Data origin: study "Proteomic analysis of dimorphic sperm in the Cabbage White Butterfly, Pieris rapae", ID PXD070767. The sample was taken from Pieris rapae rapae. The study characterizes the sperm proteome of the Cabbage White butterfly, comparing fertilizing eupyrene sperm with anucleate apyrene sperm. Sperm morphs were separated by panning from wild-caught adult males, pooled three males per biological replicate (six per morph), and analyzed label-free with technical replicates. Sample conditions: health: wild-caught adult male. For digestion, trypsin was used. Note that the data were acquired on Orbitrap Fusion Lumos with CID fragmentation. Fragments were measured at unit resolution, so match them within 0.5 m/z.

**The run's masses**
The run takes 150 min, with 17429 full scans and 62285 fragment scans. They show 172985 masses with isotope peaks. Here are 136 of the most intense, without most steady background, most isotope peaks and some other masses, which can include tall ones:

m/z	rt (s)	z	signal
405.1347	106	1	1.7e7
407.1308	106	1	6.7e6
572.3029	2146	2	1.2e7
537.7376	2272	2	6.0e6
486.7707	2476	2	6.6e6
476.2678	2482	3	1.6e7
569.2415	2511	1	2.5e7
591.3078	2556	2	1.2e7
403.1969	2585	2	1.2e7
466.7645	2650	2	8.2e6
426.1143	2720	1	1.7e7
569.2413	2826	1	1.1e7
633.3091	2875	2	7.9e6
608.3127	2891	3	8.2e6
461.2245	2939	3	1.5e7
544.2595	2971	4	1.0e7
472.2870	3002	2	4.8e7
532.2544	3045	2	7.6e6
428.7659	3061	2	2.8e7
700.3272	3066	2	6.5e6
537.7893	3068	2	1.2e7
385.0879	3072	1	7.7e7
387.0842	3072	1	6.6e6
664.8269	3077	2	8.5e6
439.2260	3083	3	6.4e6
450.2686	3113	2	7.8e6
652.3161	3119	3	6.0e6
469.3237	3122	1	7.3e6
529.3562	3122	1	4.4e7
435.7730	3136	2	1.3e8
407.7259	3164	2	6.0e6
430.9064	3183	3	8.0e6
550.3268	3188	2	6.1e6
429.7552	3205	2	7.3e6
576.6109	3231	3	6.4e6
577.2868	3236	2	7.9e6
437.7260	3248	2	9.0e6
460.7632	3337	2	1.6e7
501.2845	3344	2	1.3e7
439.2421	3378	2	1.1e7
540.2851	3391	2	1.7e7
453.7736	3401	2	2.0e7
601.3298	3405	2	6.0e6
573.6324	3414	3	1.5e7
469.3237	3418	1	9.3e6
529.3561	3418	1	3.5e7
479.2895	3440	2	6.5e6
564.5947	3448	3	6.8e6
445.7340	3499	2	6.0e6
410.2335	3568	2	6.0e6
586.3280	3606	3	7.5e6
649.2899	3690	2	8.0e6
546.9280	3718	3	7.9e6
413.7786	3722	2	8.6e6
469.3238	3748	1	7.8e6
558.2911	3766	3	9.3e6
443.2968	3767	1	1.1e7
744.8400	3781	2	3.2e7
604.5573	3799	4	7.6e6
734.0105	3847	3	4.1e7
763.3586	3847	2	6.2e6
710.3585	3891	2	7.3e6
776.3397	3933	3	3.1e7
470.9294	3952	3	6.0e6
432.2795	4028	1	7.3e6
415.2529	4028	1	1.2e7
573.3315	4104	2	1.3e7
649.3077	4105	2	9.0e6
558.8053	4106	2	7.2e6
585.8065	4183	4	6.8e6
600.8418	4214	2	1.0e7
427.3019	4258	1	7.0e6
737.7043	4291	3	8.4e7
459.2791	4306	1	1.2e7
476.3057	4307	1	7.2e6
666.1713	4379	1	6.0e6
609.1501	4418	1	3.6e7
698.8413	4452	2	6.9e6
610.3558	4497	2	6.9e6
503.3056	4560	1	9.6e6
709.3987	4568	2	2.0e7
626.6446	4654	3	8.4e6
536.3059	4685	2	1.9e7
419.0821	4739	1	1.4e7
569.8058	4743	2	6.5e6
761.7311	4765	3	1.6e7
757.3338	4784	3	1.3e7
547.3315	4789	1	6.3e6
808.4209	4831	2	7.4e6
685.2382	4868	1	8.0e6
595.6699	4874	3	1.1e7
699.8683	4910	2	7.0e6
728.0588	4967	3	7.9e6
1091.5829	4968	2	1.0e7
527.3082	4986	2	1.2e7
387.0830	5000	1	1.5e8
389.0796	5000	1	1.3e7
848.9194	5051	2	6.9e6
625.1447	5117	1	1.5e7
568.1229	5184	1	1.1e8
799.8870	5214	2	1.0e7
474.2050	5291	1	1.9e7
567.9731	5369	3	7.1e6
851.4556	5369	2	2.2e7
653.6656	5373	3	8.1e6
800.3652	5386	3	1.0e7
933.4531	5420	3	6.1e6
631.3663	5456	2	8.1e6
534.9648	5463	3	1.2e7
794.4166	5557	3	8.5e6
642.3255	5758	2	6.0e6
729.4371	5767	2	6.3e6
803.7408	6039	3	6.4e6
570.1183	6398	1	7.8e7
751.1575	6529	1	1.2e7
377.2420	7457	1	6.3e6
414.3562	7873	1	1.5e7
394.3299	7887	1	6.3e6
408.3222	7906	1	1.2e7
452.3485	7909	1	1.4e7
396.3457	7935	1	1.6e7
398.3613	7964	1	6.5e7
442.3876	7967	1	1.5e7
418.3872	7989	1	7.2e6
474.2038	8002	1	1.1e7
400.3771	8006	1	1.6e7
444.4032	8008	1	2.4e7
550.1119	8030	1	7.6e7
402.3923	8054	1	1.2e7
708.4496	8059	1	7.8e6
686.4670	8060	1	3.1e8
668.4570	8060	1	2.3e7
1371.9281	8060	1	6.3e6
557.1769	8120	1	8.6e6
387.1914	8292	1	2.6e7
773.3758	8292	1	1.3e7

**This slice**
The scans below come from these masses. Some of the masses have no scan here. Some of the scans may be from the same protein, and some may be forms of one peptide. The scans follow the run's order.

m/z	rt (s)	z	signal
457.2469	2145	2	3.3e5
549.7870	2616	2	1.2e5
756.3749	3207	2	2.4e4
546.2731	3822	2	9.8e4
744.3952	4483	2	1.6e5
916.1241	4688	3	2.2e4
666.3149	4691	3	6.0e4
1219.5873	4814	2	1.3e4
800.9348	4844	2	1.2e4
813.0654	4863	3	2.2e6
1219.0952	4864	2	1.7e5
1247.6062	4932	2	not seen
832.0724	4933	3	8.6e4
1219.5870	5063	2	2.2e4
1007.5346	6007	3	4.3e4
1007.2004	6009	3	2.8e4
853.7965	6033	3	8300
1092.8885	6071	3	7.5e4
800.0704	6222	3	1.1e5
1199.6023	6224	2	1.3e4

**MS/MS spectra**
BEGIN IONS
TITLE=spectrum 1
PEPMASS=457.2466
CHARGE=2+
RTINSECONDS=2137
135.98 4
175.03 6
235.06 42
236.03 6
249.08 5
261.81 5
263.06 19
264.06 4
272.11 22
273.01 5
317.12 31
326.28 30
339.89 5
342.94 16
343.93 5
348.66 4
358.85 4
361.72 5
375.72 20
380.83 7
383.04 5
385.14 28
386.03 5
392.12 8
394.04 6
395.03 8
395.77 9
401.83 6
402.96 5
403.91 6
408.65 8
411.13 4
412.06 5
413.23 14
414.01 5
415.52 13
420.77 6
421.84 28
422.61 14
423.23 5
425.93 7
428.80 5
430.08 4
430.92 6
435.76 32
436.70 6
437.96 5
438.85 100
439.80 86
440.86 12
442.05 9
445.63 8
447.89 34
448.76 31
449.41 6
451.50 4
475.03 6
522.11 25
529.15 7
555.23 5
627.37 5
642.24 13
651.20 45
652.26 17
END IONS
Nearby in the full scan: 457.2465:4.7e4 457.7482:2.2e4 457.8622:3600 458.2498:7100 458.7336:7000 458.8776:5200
Putative peptide: YVEHLPR
Confidence: 99%
Next best: nothing close
Protein: Uncharacterized protein (PMACD_LOCUS8809, A0A821TBD2, Pieris macdunnoughi)
Ion assignments: 651.20 y5; 235.06 a2; 447.89 p-H2O++; 326.28 y5++; 385.14 y3; 522.11 y4; 272.11 y2; 375.72 y6++; 263.06 b2; 652.26 y5 iso1; 642.24 b5; 392.12 b3; 529.15 b4; 175.03 y1; 386.03 y3 iso1

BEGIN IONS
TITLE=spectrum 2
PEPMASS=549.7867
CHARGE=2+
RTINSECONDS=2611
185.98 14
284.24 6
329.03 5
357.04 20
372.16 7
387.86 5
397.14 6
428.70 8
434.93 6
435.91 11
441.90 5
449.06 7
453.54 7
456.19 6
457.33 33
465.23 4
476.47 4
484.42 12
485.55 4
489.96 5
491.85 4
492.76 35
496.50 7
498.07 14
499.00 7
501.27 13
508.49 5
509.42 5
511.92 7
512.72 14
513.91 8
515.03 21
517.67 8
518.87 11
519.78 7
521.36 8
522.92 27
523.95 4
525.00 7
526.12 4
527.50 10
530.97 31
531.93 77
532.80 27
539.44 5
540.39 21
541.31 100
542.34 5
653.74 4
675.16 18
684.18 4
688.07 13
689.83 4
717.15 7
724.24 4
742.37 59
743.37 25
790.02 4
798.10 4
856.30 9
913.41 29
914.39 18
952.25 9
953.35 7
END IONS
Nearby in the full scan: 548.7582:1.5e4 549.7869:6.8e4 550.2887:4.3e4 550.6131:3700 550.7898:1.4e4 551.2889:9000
Putative peptide: NAGNPFTIHK
Confidence: 99%
Next best: nothing close
Protein: Uncharacterized protein (PMACD_LOCUS8809, A0A821TBD2, Pieris macdunnoughi)
Ion assignments: 742.37 y6; 492.76 y9++; 457.33 y8++; 913.41 y8; 743.37 y6 iso1; 357.04 b4; 914.39 y8 iso1; 498.07 y4; 185.98 b2; 856.30 y7; 952.25 b9; 428.70 y7++; 397.14 y3; 329.03 a4; 724.24 y6-H2O; 684.18 b7-H2O

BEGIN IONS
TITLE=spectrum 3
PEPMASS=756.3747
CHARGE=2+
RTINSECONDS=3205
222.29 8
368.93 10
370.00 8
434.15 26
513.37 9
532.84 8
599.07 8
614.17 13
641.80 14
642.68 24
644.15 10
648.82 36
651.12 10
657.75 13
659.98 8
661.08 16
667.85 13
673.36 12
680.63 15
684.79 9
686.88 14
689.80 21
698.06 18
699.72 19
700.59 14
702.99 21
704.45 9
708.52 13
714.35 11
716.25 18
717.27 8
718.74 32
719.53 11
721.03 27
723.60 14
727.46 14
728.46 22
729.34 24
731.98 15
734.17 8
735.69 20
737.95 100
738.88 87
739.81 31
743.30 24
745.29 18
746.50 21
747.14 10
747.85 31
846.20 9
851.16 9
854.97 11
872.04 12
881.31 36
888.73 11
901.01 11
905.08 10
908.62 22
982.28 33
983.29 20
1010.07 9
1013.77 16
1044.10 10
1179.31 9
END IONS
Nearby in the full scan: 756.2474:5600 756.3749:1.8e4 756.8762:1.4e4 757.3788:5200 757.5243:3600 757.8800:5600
Putative peptide: STNNLTGNYITASR
Confidence: 60%
Next best: nothing close
Protein: WD repeat-containing protein on Y chromosome (PMACD_LOCUS11634, A0A821VCS1, Pieris macdunnoughi), if the peptide is right
Ion assignments: 881.31 y8; 982.28 y9; 434.15 y4; 983.29 y9 iso1; 614.17 b6-NH3; 747.14 p-H2O++; 1179.31 b11

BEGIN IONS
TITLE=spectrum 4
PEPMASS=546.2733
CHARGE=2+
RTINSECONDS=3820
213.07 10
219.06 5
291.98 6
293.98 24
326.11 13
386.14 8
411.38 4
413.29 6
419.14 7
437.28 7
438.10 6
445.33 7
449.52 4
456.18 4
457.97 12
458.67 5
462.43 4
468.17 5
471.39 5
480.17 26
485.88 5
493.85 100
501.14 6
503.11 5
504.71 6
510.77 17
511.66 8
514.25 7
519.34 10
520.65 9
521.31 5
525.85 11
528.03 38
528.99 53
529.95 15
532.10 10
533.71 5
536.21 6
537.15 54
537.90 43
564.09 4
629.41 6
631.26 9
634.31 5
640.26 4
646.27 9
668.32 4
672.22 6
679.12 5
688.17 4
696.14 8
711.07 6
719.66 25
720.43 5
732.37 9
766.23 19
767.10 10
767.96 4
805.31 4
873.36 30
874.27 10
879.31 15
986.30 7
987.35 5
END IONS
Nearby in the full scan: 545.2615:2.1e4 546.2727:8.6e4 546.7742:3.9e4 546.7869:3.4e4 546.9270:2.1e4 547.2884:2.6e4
Putative peptide: VIISDC[Carbamidomethyl]GQLS
Confidence: 99%
Next best: nothing close
Protein: Peptidyl-prolyl cis-trans isomerase (PIBRA_LOCUS11791, A0A9P0TTI8, Pieris brassicae)
Ion assignments: 537.15 p-H2O++; 873.36 b8; 766.23 y7; 879.31 y8; 326.11 b3; 767.10 y7 iso1; 213.07 b2; 874.27 b8 iso1; 386.14 y4-H2O; 413.29 b4; 679.12 y6; 219.06 y2; 564.09 y5; 688.17 b6

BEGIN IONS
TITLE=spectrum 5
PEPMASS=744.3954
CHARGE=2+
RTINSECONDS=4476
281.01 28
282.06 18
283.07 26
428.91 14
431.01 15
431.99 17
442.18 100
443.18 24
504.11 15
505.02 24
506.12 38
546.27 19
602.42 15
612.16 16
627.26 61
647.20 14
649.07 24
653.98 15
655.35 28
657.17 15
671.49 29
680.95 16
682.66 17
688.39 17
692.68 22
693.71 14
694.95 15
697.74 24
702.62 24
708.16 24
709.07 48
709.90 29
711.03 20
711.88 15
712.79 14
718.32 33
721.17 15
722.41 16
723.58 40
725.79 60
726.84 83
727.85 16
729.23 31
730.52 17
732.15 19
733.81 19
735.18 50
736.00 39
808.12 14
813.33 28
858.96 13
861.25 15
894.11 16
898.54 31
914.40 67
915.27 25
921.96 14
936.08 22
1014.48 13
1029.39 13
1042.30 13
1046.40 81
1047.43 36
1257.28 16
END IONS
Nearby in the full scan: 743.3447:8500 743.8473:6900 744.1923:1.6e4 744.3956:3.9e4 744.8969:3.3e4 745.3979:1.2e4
Putative peptide: VFLDVTADGQPLGR
Confidence: 90%
Next best: nothing close
Protein: Peptidyl-prolyl cis-trans isomerase (PIBRA_LOCUS11791, A0A9P0TTI8, Pieris brassicae)
Ion assignments: 442.18 y4; 1046.40 b10; 914.40 y9; 627.26 y6; 735.18 p-H2O++; 1047.43 b10 iso1; 813.33 y8; 915.27 y9 iso1; 443.18 y4 iso1; 546.27 a5; 694.95 y13++; 861.25 b8; 647.20 a6; 1029.39 b10-NH3

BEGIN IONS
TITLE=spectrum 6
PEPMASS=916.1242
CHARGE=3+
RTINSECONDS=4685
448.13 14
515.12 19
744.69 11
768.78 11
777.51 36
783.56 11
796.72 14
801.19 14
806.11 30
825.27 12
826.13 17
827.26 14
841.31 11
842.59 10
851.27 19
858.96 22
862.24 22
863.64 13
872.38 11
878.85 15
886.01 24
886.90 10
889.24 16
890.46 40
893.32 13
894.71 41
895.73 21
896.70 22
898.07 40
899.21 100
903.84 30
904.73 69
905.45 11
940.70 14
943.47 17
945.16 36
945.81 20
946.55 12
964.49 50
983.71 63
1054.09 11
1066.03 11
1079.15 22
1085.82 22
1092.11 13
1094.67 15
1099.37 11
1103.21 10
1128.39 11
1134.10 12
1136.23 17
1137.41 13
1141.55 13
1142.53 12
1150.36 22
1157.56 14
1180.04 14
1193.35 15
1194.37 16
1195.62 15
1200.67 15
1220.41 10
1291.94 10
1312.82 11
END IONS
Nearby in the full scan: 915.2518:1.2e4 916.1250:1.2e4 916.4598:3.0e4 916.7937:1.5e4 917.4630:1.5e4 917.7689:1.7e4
Putative peptide: HTGPGVLSMANAGPNTNGSQFFITTVK
Confidence: 90%
Next best: nothing close
Protein: Peptidyl-prolyl cis-trans isomerase (PIBRA_LOCUS11791, A0A9P0TTI8, Pieris brassicae)
Ion assignments: 983.71 y8; 777.51 y14++; 806.11 y15++; 1150.36 b23++; 1200.67 b24++; 448.13 y4; 946.55 b20++; 841.31 y16++

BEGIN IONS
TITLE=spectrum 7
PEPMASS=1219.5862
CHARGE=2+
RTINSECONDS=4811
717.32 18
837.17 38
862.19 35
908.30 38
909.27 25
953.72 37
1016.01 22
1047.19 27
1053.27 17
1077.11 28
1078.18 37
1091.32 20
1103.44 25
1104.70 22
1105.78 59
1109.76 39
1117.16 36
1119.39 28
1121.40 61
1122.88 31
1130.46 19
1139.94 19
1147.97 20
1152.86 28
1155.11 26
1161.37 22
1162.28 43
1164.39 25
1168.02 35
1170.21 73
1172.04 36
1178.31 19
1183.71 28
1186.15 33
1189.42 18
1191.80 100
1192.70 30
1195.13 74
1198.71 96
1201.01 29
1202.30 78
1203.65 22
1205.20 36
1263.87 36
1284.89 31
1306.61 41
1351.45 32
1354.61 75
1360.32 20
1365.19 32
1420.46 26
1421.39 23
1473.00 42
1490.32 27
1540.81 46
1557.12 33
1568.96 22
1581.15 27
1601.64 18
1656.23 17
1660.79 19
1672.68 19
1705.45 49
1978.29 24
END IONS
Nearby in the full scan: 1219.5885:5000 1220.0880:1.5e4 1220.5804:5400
Putative peptide: SVGNNVYGNINN[Deamidated]IGIAFGNTNER
Confidence: 70%
Next best: nothing close
Protein: Uncharacterized protein (PMACD_LOCUS8809, A0A821TBD2, Pieris macdunnoughi), if the peptide is right
Ion assignments: 1191.80 y11; 1306.61 y12; 837.17 y7; 908.30 y8; 1078.18 y10; 1192.70 y11 iso1; 1420.46 y13; 909.27 y8 iso1; 1421.39 y13 iso1; 1360.32 b13; 717.32 b7-NH3; 1601.64 b16

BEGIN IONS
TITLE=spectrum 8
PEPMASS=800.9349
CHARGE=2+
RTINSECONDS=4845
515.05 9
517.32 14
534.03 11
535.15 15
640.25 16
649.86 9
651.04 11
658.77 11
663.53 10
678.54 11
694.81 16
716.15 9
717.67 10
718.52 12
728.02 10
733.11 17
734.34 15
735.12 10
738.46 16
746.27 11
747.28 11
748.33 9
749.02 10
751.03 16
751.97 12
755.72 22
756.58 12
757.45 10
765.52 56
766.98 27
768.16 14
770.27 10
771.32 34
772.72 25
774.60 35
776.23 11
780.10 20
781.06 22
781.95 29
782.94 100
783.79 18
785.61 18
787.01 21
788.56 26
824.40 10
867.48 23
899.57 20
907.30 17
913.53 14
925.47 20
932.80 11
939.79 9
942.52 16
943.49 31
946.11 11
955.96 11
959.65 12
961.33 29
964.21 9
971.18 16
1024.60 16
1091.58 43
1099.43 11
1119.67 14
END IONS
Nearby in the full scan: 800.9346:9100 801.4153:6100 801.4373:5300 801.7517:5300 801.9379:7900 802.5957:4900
Putative peptide: NEALLVNIGSLSTGGR
Confidence: 60%
Next best: nothing close
Protein: protein-synthesizing GTPase (PIBRA_LOCUS10285, A0A9P0TKS5, Pieris brassicae), if the peptide is right
Ion assignments: 961.33 y10; 867.48 b8; 640.25 b6

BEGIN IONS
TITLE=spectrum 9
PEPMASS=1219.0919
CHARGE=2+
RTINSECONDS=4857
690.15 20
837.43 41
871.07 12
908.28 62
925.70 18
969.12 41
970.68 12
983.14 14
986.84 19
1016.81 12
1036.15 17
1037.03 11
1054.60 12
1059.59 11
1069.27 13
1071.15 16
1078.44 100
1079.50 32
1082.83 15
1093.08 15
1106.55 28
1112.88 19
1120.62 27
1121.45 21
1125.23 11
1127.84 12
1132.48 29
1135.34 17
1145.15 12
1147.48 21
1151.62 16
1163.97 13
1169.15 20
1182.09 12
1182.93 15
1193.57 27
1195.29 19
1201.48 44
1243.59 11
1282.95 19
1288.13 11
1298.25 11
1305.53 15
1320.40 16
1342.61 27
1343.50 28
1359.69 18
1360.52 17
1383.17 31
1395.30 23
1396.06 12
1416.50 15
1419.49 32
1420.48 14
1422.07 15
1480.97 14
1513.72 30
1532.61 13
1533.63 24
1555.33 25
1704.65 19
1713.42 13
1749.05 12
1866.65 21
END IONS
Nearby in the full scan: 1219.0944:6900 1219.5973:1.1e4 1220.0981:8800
Putative peptide: SVGNNVYGNINNIGIAFGNTNER
Confidence: 90%
Next best: nothing close
Protein: Uncharacterized protein (PMACD_LOCUS8809, A0A821TBD2, Pieris macdunnoughi)
Ion assignments: 1078.44 y10; 908.28 y8; 837.43 y7; 1419.49 y13; 1079.50 y10 iso1; 1132.48 b11; 1343.50 b13-NH3 iso1; 1342.61 b13-NH3; 1866.65 y17; 690.15 y6; 1359.69 b13; 1360.52 b13 iso1; 1416.50 b14; 1305.53 y12; 1420.48 y13 iso1; 1532.61 y14

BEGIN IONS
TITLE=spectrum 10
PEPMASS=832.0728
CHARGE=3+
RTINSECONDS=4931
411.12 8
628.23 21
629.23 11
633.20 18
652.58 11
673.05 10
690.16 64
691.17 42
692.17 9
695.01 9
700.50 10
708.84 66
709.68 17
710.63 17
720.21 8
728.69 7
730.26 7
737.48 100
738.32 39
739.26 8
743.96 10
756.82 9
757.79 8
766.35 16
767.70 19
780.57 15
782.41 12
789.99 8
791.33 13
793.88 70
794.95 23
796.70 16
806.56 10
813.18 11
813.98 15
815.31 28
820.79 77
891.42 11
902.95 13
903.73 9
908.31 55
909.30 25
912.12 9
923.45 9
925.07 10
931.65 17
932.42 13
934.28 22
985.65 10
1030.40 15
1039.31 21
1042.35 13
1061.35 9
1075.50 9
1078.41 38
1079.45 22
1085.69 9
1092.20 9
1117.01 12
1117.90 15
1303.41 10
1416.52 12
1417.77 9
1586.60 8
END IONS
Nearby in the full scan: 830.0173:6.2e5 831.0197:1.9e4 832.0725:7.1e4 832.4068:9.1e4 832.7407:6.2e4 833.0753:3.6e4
Putative peptide: [Carbamidomethyl]-SVGNNVYGNINNIGIAFGNTNER
Confidence: 30%
Next best: nothing close
Protein: Uncharacterized protein (PMACD_LOCUS8809, A0A821TBD2, Pieris macdunnoughi), if the peptide is right
Ion assignments: 737.48 b14++; 820.79 b16-H2O++; 793.88 b15++; 708.84 b13++; 690.16 y6; 908.31 y8; 1078.41 y10; 909.30 y8 iso1; 934.28 y17++ or a9; 1079.45 y10 iso1; 628.23 b6; 633.20 y5; 931.65 b18++; 710.63 y13++; 902.95 b17++; 791.33 b7; 1416.52 b13; 1117.01 y21-H2O++; 629.23 b6 iso1; 1303.41 b12; 1075.50 b10; 1586.60 b15

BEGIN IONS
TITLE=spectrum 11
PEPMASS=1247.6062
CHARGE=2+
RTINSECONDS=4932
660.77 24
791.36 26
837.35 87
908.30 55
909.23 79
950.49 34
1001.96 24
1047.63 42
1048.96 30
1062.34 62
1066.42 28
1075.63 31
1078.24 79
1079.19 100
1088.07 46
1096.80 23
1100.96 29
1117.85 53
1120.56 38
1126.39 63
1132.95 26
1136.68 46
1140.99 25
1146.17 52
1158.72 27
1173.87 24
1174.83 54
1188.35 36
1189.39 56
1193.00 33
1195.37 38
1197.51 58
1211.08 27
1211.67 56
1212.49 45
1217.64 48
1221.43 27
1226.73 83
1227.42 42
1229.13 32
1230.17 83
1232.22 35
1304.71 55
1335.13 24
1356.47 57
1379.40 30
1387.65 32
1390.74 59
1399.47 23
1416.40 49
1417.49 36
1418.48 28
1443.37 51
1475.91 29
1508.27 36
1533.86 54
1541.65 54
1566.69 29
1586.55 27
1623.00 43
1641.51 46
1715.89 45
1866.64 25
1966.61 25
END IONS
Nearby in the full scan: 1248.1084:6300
Putative peptide: [Carbamidomethyl]-SVGNNVYGNINNIGIAFGNTNER
Confidence: 40%
Next best: nothing close
Protein: Uncharacterized protein (PMACD_LOCUS8809, A0A821TBD2, Pieris macdunnoughi), if the peptide is right
Ion assignments: 837.35 y7; 1078.24 y10; 1189.39 b11; 908.30 y8; 1416.40 b13; 1417.49 b13 iso1; 1586.55 b15; 791.36 b7; 1866.64 y17; 1399.47 b13-NH3

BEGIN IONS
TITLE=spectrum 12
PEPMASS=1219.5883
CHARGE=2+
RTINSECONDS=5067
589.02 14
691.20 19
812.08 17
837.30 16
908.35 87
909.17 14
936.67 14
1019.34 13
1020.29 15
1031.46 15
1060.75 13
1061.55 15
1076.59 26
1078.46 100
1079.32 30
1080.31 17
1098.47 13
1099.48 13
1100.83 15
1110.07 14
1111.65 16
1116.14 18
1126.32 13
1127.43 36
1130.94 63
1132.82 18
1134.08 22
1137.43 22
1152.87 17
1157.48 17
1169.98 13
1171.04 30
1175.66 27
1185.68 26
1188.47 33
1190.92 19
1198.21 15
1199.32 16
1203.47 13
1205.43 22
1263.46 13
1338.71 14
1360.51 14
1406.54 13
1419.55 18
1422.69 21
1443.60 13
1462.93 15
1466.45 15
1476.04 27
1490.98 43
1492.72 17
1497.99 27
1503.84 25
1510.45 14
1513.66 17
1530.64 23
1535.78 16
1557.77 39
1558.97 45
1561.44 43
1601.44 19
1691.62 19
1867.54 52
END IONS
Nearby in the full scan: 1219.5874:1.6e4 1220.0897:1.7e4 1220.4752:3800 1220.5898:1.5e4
Putative peptide: SVGNNVYGN[Deamidated]INNIGIAFGNTNER
Confidence: 40%
Next best: SVGNN[Deamidated]VYGNINNIGIAFGNTNER (prob. 5%); SVGN[Deamidated]NVYGNINNIGIAFGNTNER (prob. 5%)
The site of the modification is ambiguous.
Protein: Uncharacterized protein (PMACD_LOCUS8809, A0A821TBD2, Pieris macdunnoughi), if the peptide is right
Ion assignments, taking the likeliest candidate: 1078.46 y10; 908.35 y8; 1079.32 y10 iso1; 1530.64 b15; 1419.55 y13; 1513.66 b15-NH3; 837.30 y7; 1360.51 b13; 909.17 y8 iso1; 1019.34 b10

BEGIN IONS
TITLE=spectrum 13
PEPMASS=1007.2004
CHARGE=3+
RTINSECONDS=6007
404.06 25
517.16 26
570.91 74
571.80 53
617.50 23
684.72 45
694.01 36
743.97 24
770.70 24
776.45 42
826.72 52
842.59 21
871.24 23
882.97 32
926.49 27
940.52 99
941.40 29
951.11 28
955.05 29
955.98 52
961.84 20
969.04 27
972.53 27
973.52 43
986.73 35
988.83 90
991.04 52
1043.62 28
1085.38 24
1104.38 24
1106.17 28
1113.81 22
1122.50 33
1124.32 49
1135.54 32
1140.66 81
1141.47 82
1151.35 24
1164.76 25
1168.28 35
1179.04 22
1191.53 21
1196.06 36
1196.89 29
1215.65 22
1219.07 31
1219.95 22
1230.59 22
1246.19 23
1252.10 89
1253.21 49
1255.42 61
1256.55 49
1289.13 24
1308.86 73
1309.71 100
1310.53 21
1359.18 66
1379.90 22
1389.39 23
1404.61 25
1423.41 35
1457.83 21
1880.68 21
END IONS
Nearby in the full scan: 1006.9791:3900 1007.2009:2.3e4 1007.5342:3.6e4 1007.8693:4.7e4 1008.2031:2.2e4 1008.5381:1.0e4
Putative peptide: LLHGELIPVEITAAC[Carbamidomethyl]FDPGDQLLLTGAR
Confidence: 99%
Next best: nothing close
Protein: WD repeat-containing protein on Y chromosome (PMACD_LOCUS11634, A0A821VCS1, Pieris macdunnoughi)
Ion assignments: 940.52 b17++; 988.83 b18++; 1252.10 b23++; 1140.66 y11; 570.91 y11++; 1308.86 b24++; 1359.18 b25++; 1255.42 y12; 1256.55 y12 iso1; 776.45 b7; 694.01 b13++; 1196.06 b22++; 1423.41 b27++; 986.73 y9; 1122.50 y21++; 882.97 b16++; 1043.62 y10; 951.11 y18-H2O++; 972.53 b9; 517.16 y5; 404.06 y4; 1113.81 y21-H2O++; 1179.04 y22++; 1457.83 b14

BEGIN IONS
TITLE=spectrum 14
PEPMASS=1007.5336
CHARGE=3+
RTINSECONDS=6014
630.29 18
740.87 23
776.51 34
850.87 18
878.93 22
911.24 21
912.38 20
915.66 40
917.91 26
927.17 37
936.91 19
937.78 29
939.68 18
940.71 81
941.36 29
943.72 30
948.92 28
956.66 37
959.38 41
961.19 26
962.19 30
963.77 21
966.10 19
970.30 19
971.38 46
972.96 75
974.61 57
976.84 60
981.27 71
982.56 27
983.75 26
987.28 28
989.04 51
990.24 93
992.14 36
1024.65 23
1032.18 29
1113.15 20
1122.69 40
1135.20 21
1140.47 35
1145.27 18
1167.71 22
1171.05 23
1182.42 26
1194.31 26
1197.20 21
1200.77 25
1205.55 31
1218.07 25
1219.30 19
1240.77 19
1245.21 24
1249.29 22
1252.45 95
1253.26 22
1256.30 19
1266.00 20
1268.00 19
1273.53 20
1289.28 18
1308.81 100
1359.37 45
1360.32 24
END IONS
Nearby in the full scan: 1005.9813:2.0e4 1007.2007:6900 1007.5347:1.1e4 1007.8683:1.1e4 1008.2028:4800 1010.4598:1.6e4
Putative peptide: LLHGELIPVEITAAC[Carbamidomethyl]FDPGDQLLLTGAR at M+1
Confidence: 55%
Next best: nothing close
Protein: WD repeat-containing protein on Y chromosome (PMACD_LOCUS11634, A0A821VCS1, Pieris macdunnoughi), if the peptide is right
Ion assignments: 1308.81 b24++; 1252.45 b23++; 940.71 b17++; 989.04 b18++; 1359.37 b25++; 1122.69 y21++; 1140.47 y11; 776.51 b7; 1024.65 y19++; 630.29 y6

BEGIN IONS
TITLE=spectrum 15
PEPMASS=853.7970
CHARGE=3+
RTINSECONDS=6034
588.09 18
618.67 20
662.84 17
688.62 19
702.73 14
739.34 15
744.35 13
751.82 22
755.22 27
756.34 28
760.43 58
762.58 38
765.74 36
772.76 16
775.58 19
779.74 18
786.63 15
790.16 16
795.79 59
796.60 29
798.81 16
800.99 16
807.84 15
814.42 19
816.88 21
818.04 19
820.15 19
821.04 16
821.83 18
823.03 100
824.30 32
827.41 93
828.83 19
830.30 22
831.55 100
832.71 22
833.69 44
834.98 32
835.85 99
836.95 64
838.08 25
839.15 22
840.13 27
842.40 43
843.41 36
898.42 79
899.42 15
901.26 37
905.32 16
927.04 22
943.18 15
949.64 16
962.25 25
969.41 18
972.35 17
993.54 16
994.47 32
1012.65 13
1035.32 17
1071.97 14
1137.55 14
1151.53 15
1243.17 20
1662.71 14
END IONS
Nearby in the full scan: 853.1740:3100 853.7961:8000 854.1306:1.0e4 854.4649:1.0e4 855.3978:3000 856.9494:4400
Putative peptide: IVSLFAEQNELQFAAPGGLIGVGTK
Confidence: 90%
Next best: nothing close
Protein: protein-synthesizing GTPase (PIBRA_LOCUS10285, A0A9P0TKS5, Pieris brassicae)
Ion assignments: 831.55 b15++; 898.42 y10; 795.79 b14++; 760.43 b7 or b13++; 779.74 y16++; 969.41 y11; 993.54 b19++; 899.42 y10 iso1; 744.35 y8

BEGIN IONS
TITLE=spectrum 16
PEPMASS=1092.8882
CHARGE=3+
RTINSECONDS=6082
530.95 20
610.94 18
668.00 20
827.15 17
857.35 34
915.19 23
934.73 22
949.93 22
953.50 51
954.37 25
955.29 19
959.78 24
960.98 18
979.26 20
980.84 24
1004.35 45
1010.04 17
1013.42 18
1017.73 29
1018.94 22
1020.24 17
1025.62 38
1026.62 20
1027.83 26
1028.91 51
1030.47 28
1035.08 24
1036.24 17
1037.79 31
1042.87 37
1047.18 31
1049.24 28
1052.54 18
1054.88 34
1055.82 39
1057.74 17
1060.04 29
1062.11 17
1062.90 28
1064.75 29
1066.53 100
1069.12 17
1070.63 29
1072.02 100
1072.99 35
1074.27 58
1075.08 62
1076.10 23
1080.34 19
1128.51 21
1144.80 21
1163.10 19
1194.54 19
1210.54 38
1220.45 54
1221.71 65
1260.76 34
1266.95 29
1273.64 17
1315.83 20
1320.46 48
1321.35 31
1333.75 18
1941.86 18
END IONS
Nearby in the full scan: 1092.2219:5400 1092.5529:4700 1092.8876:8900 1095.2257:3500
Putative peptide: FTPDGQPIPEWVYNPSILPVAPADPNAAAAR at M+2
Confidence: 40%
Next best: FTPDGQPIPEWVYNPSILPVAPADPN[Deamidated]AAAAR at M+1 (prob. 20%)
The 1 Da shift has two readings: isotope or deamidation.
Protein: Cuticle protein CPCFC domain-containing protein (PIBRA_LOCUS6260, A0A9P0XB01, Pieris brassicae), if the peptide is right
Ion assignments, taking the likeliest candidate: 1220.45 y13; 953.50 y10 or b9; 1004.35 y20++; 1210.54 y23++ or b22++; 1266.95 y24++; 915.19 b16++; 1941.86 b17; 610.94 y13++; 1333.75 y14

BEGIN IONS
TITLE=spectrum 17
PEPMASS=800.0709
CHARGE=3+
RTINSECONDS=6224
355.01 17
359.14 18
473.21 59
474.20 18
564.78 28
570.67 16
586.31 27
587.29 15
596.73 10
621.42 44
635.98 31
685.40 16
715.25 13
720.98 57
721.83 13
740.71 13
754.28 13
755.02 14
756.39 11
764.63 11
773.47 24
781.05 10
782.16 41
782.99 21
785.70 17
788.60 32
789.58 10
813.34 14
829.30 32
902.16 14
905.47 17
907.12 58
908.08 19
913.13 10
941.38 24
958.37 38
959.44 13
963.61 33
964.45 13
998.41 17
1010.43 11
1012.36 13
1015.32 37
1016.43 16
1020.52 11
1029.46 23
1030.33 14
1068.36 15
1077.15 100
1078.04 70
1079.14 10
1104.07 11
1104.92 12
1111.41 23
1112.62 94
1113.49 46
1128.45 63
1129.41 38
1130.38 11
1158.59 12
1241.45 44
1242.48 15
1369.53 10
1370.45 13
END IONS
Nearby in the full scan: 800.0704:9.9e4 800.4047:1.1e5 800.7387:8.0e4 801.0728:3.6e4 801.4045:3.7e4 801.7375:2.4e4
Putative peptide: INC[Carbamidomethyl]GQAEELIIQAENELNLAR
Confidence: 99%
Next best: nothing close
Protein: NADH dehydrogenase [ubiquinone] 1 alpha subcomplex subunit 5 (PIBRA_LOCUS7884, A0A9P0TML8, Pieris brassicae)
Ion assignments: 1077.15 b19++; 1112.62 b20++; 1128.45 b10; 473.21 y4; 907.12 b16++; 720.98 b13++; 1241.45 b11; 621.42 b11++; 958.37 y8; 1129.41 b10 iso1; 1015.32 b9; 963.61 b17++; 829.30 y7; 635.98 y11++; 564.78 b10++; 586.31 y5; 941.38 y8-NH3; 1029.46 y9; 359.14 y3; 474.20 y4 iso1; 1016.43 b9 iso1; 685.40 b12++; 1242.48 b11 iso1; 813.34 y14++; 1030.33 y9 iso1; 902.16 b8; 715.25 y6; 959.44 y8 iso1; 1020.52 b18++; 1369.53 b12

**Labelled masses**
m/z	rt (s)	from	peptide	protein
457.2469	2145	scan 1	YVEHLPR	Uncharacterized protein (A0A821TBD2)
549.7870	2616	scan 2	NAGNPFTIHK	Uncharacterized protein (A0A821TBD2)
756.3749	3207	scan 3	STNNLTGNYITASR (uncertain)	WD repeat-containing protein on Y chromosome (A0A821VCS1), if the peptide is right
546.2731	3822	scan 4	VIISDC[Carbamidomethyl]GQLS	Peptidyl-prolyl cis-trans isomerase (A0A9P0TTI8)
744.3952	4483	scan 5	VFLDVTADGQPLGR	Peptidyl-prolyl cis-trans isomerase (A0A9P0TTI8)
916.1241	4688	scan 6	HTGPGVLSMANAGPNTNGSQFFITTVK	Peptidyl-prolyl cis-trans isomerase (A0A9P0TTI8)
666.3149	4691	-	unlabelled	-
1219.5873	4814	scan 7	SVGNNVYGNINN[Deamidated]IGIAFGNTNER (uncertain)	Uncharacterized protein (A0A821TBD2), if the peptide is right
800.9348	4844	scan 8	NEALLVNIGSLSTGGR (uncertain)	protein-synthesizing GTPase (A0A9P0TKS5), if the peptide is right
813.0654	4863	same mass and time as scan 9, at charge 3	SVGNNVYGNINNIGIAFGNTNER	Uncharacterized protein (A0A821TBD2)
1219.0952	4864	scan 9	SVGNNVYGNINNIGIAFGNTNER	Uncharacterized protein (A0A821TBD2)
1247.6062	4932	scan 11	[Carbamidomethyl]-SVGNNVYGNINNIGIAFGNTNER (only a guess)	Uncharacterized protein (A0A821TBD2), if the peptide is right
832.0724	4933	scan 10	[Carbamidomethyl]-SVGNNVYGNINNIGIAFGNTNER (only a guess)	Uncharacterized protein (A0A821TBD2), if the peptide is right
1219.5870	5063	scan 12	SVGNNVYGN[Deamidated]INNIGIAFGNTNER (only a guess)	Uncharacterized protein (A0A821TBD2), if the peptide is right
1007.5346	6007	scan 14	LLHGELIPVEITAAC[Carbamidomethyl]FDPGDQLLLTGAR at M+1 (uncertain)	WD repeat-containing protein on Y chromosome (A0A821VCS1), if the peptide is right
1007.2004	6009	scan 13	LLHGELIPVEITAAC[Carbamidomethyl]FDPGDQLLLTGAR	WD repeat-containing protein on Y chromosome (A0A821VCS1)
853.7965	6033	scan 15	IVSLFAEQNELQFAAPGGLIGVGTK	protein-synthesizing GTPase (A0A9P0TKS5)
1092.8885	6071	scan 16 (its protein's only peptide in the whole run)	FTPDGQPIPEWVYNPSILPVAPADPNAAAAR at M+2 (only a guess)	Cuticle protein CPCFC domain-containing protein (A0A9P0XB01), if the peptide is right (rests on one peptide)
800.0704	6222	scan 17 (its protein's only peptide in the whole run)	INC[Carbamidomethyl]GQAEELIIQAENELNLAR	NADH dehydrogenase [ubiquinone] 1 alpha subcomplex subunit 5 (A0A9P0TML8) (rests on one peptide)
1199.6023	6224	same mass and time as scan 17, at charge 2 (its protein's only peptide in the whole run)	INC[Carbamidomethyl]GQAEELIIQAENELNLAR	NADH dehydrogenase [ubiquinone] 1 alpha subcomplex subunit 5 (A0A9P0TML8) (rests on one peptide)

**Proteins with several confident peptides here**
- Scans 1, 2 and 9: 3 peptides of Uncharacterized protein (PMACD_LOCUS8809, A0A821TBD2, Pieris macdunnoughi). These scans cover residues 49-55, 83-105 and 158-167 of its 222 residues. Scans 7, 10, 11 and 12 may belong here too.
- Scans 4, 5 and 6: 3 peptides of Peptidyl-prolyl cis-trans isomerase (PIBRA_LOCUS11791, A0A9P0TTI8, Pieris brassicae). These scans cover residues 6-19, 92-118 and 156-165 of its 165 residues.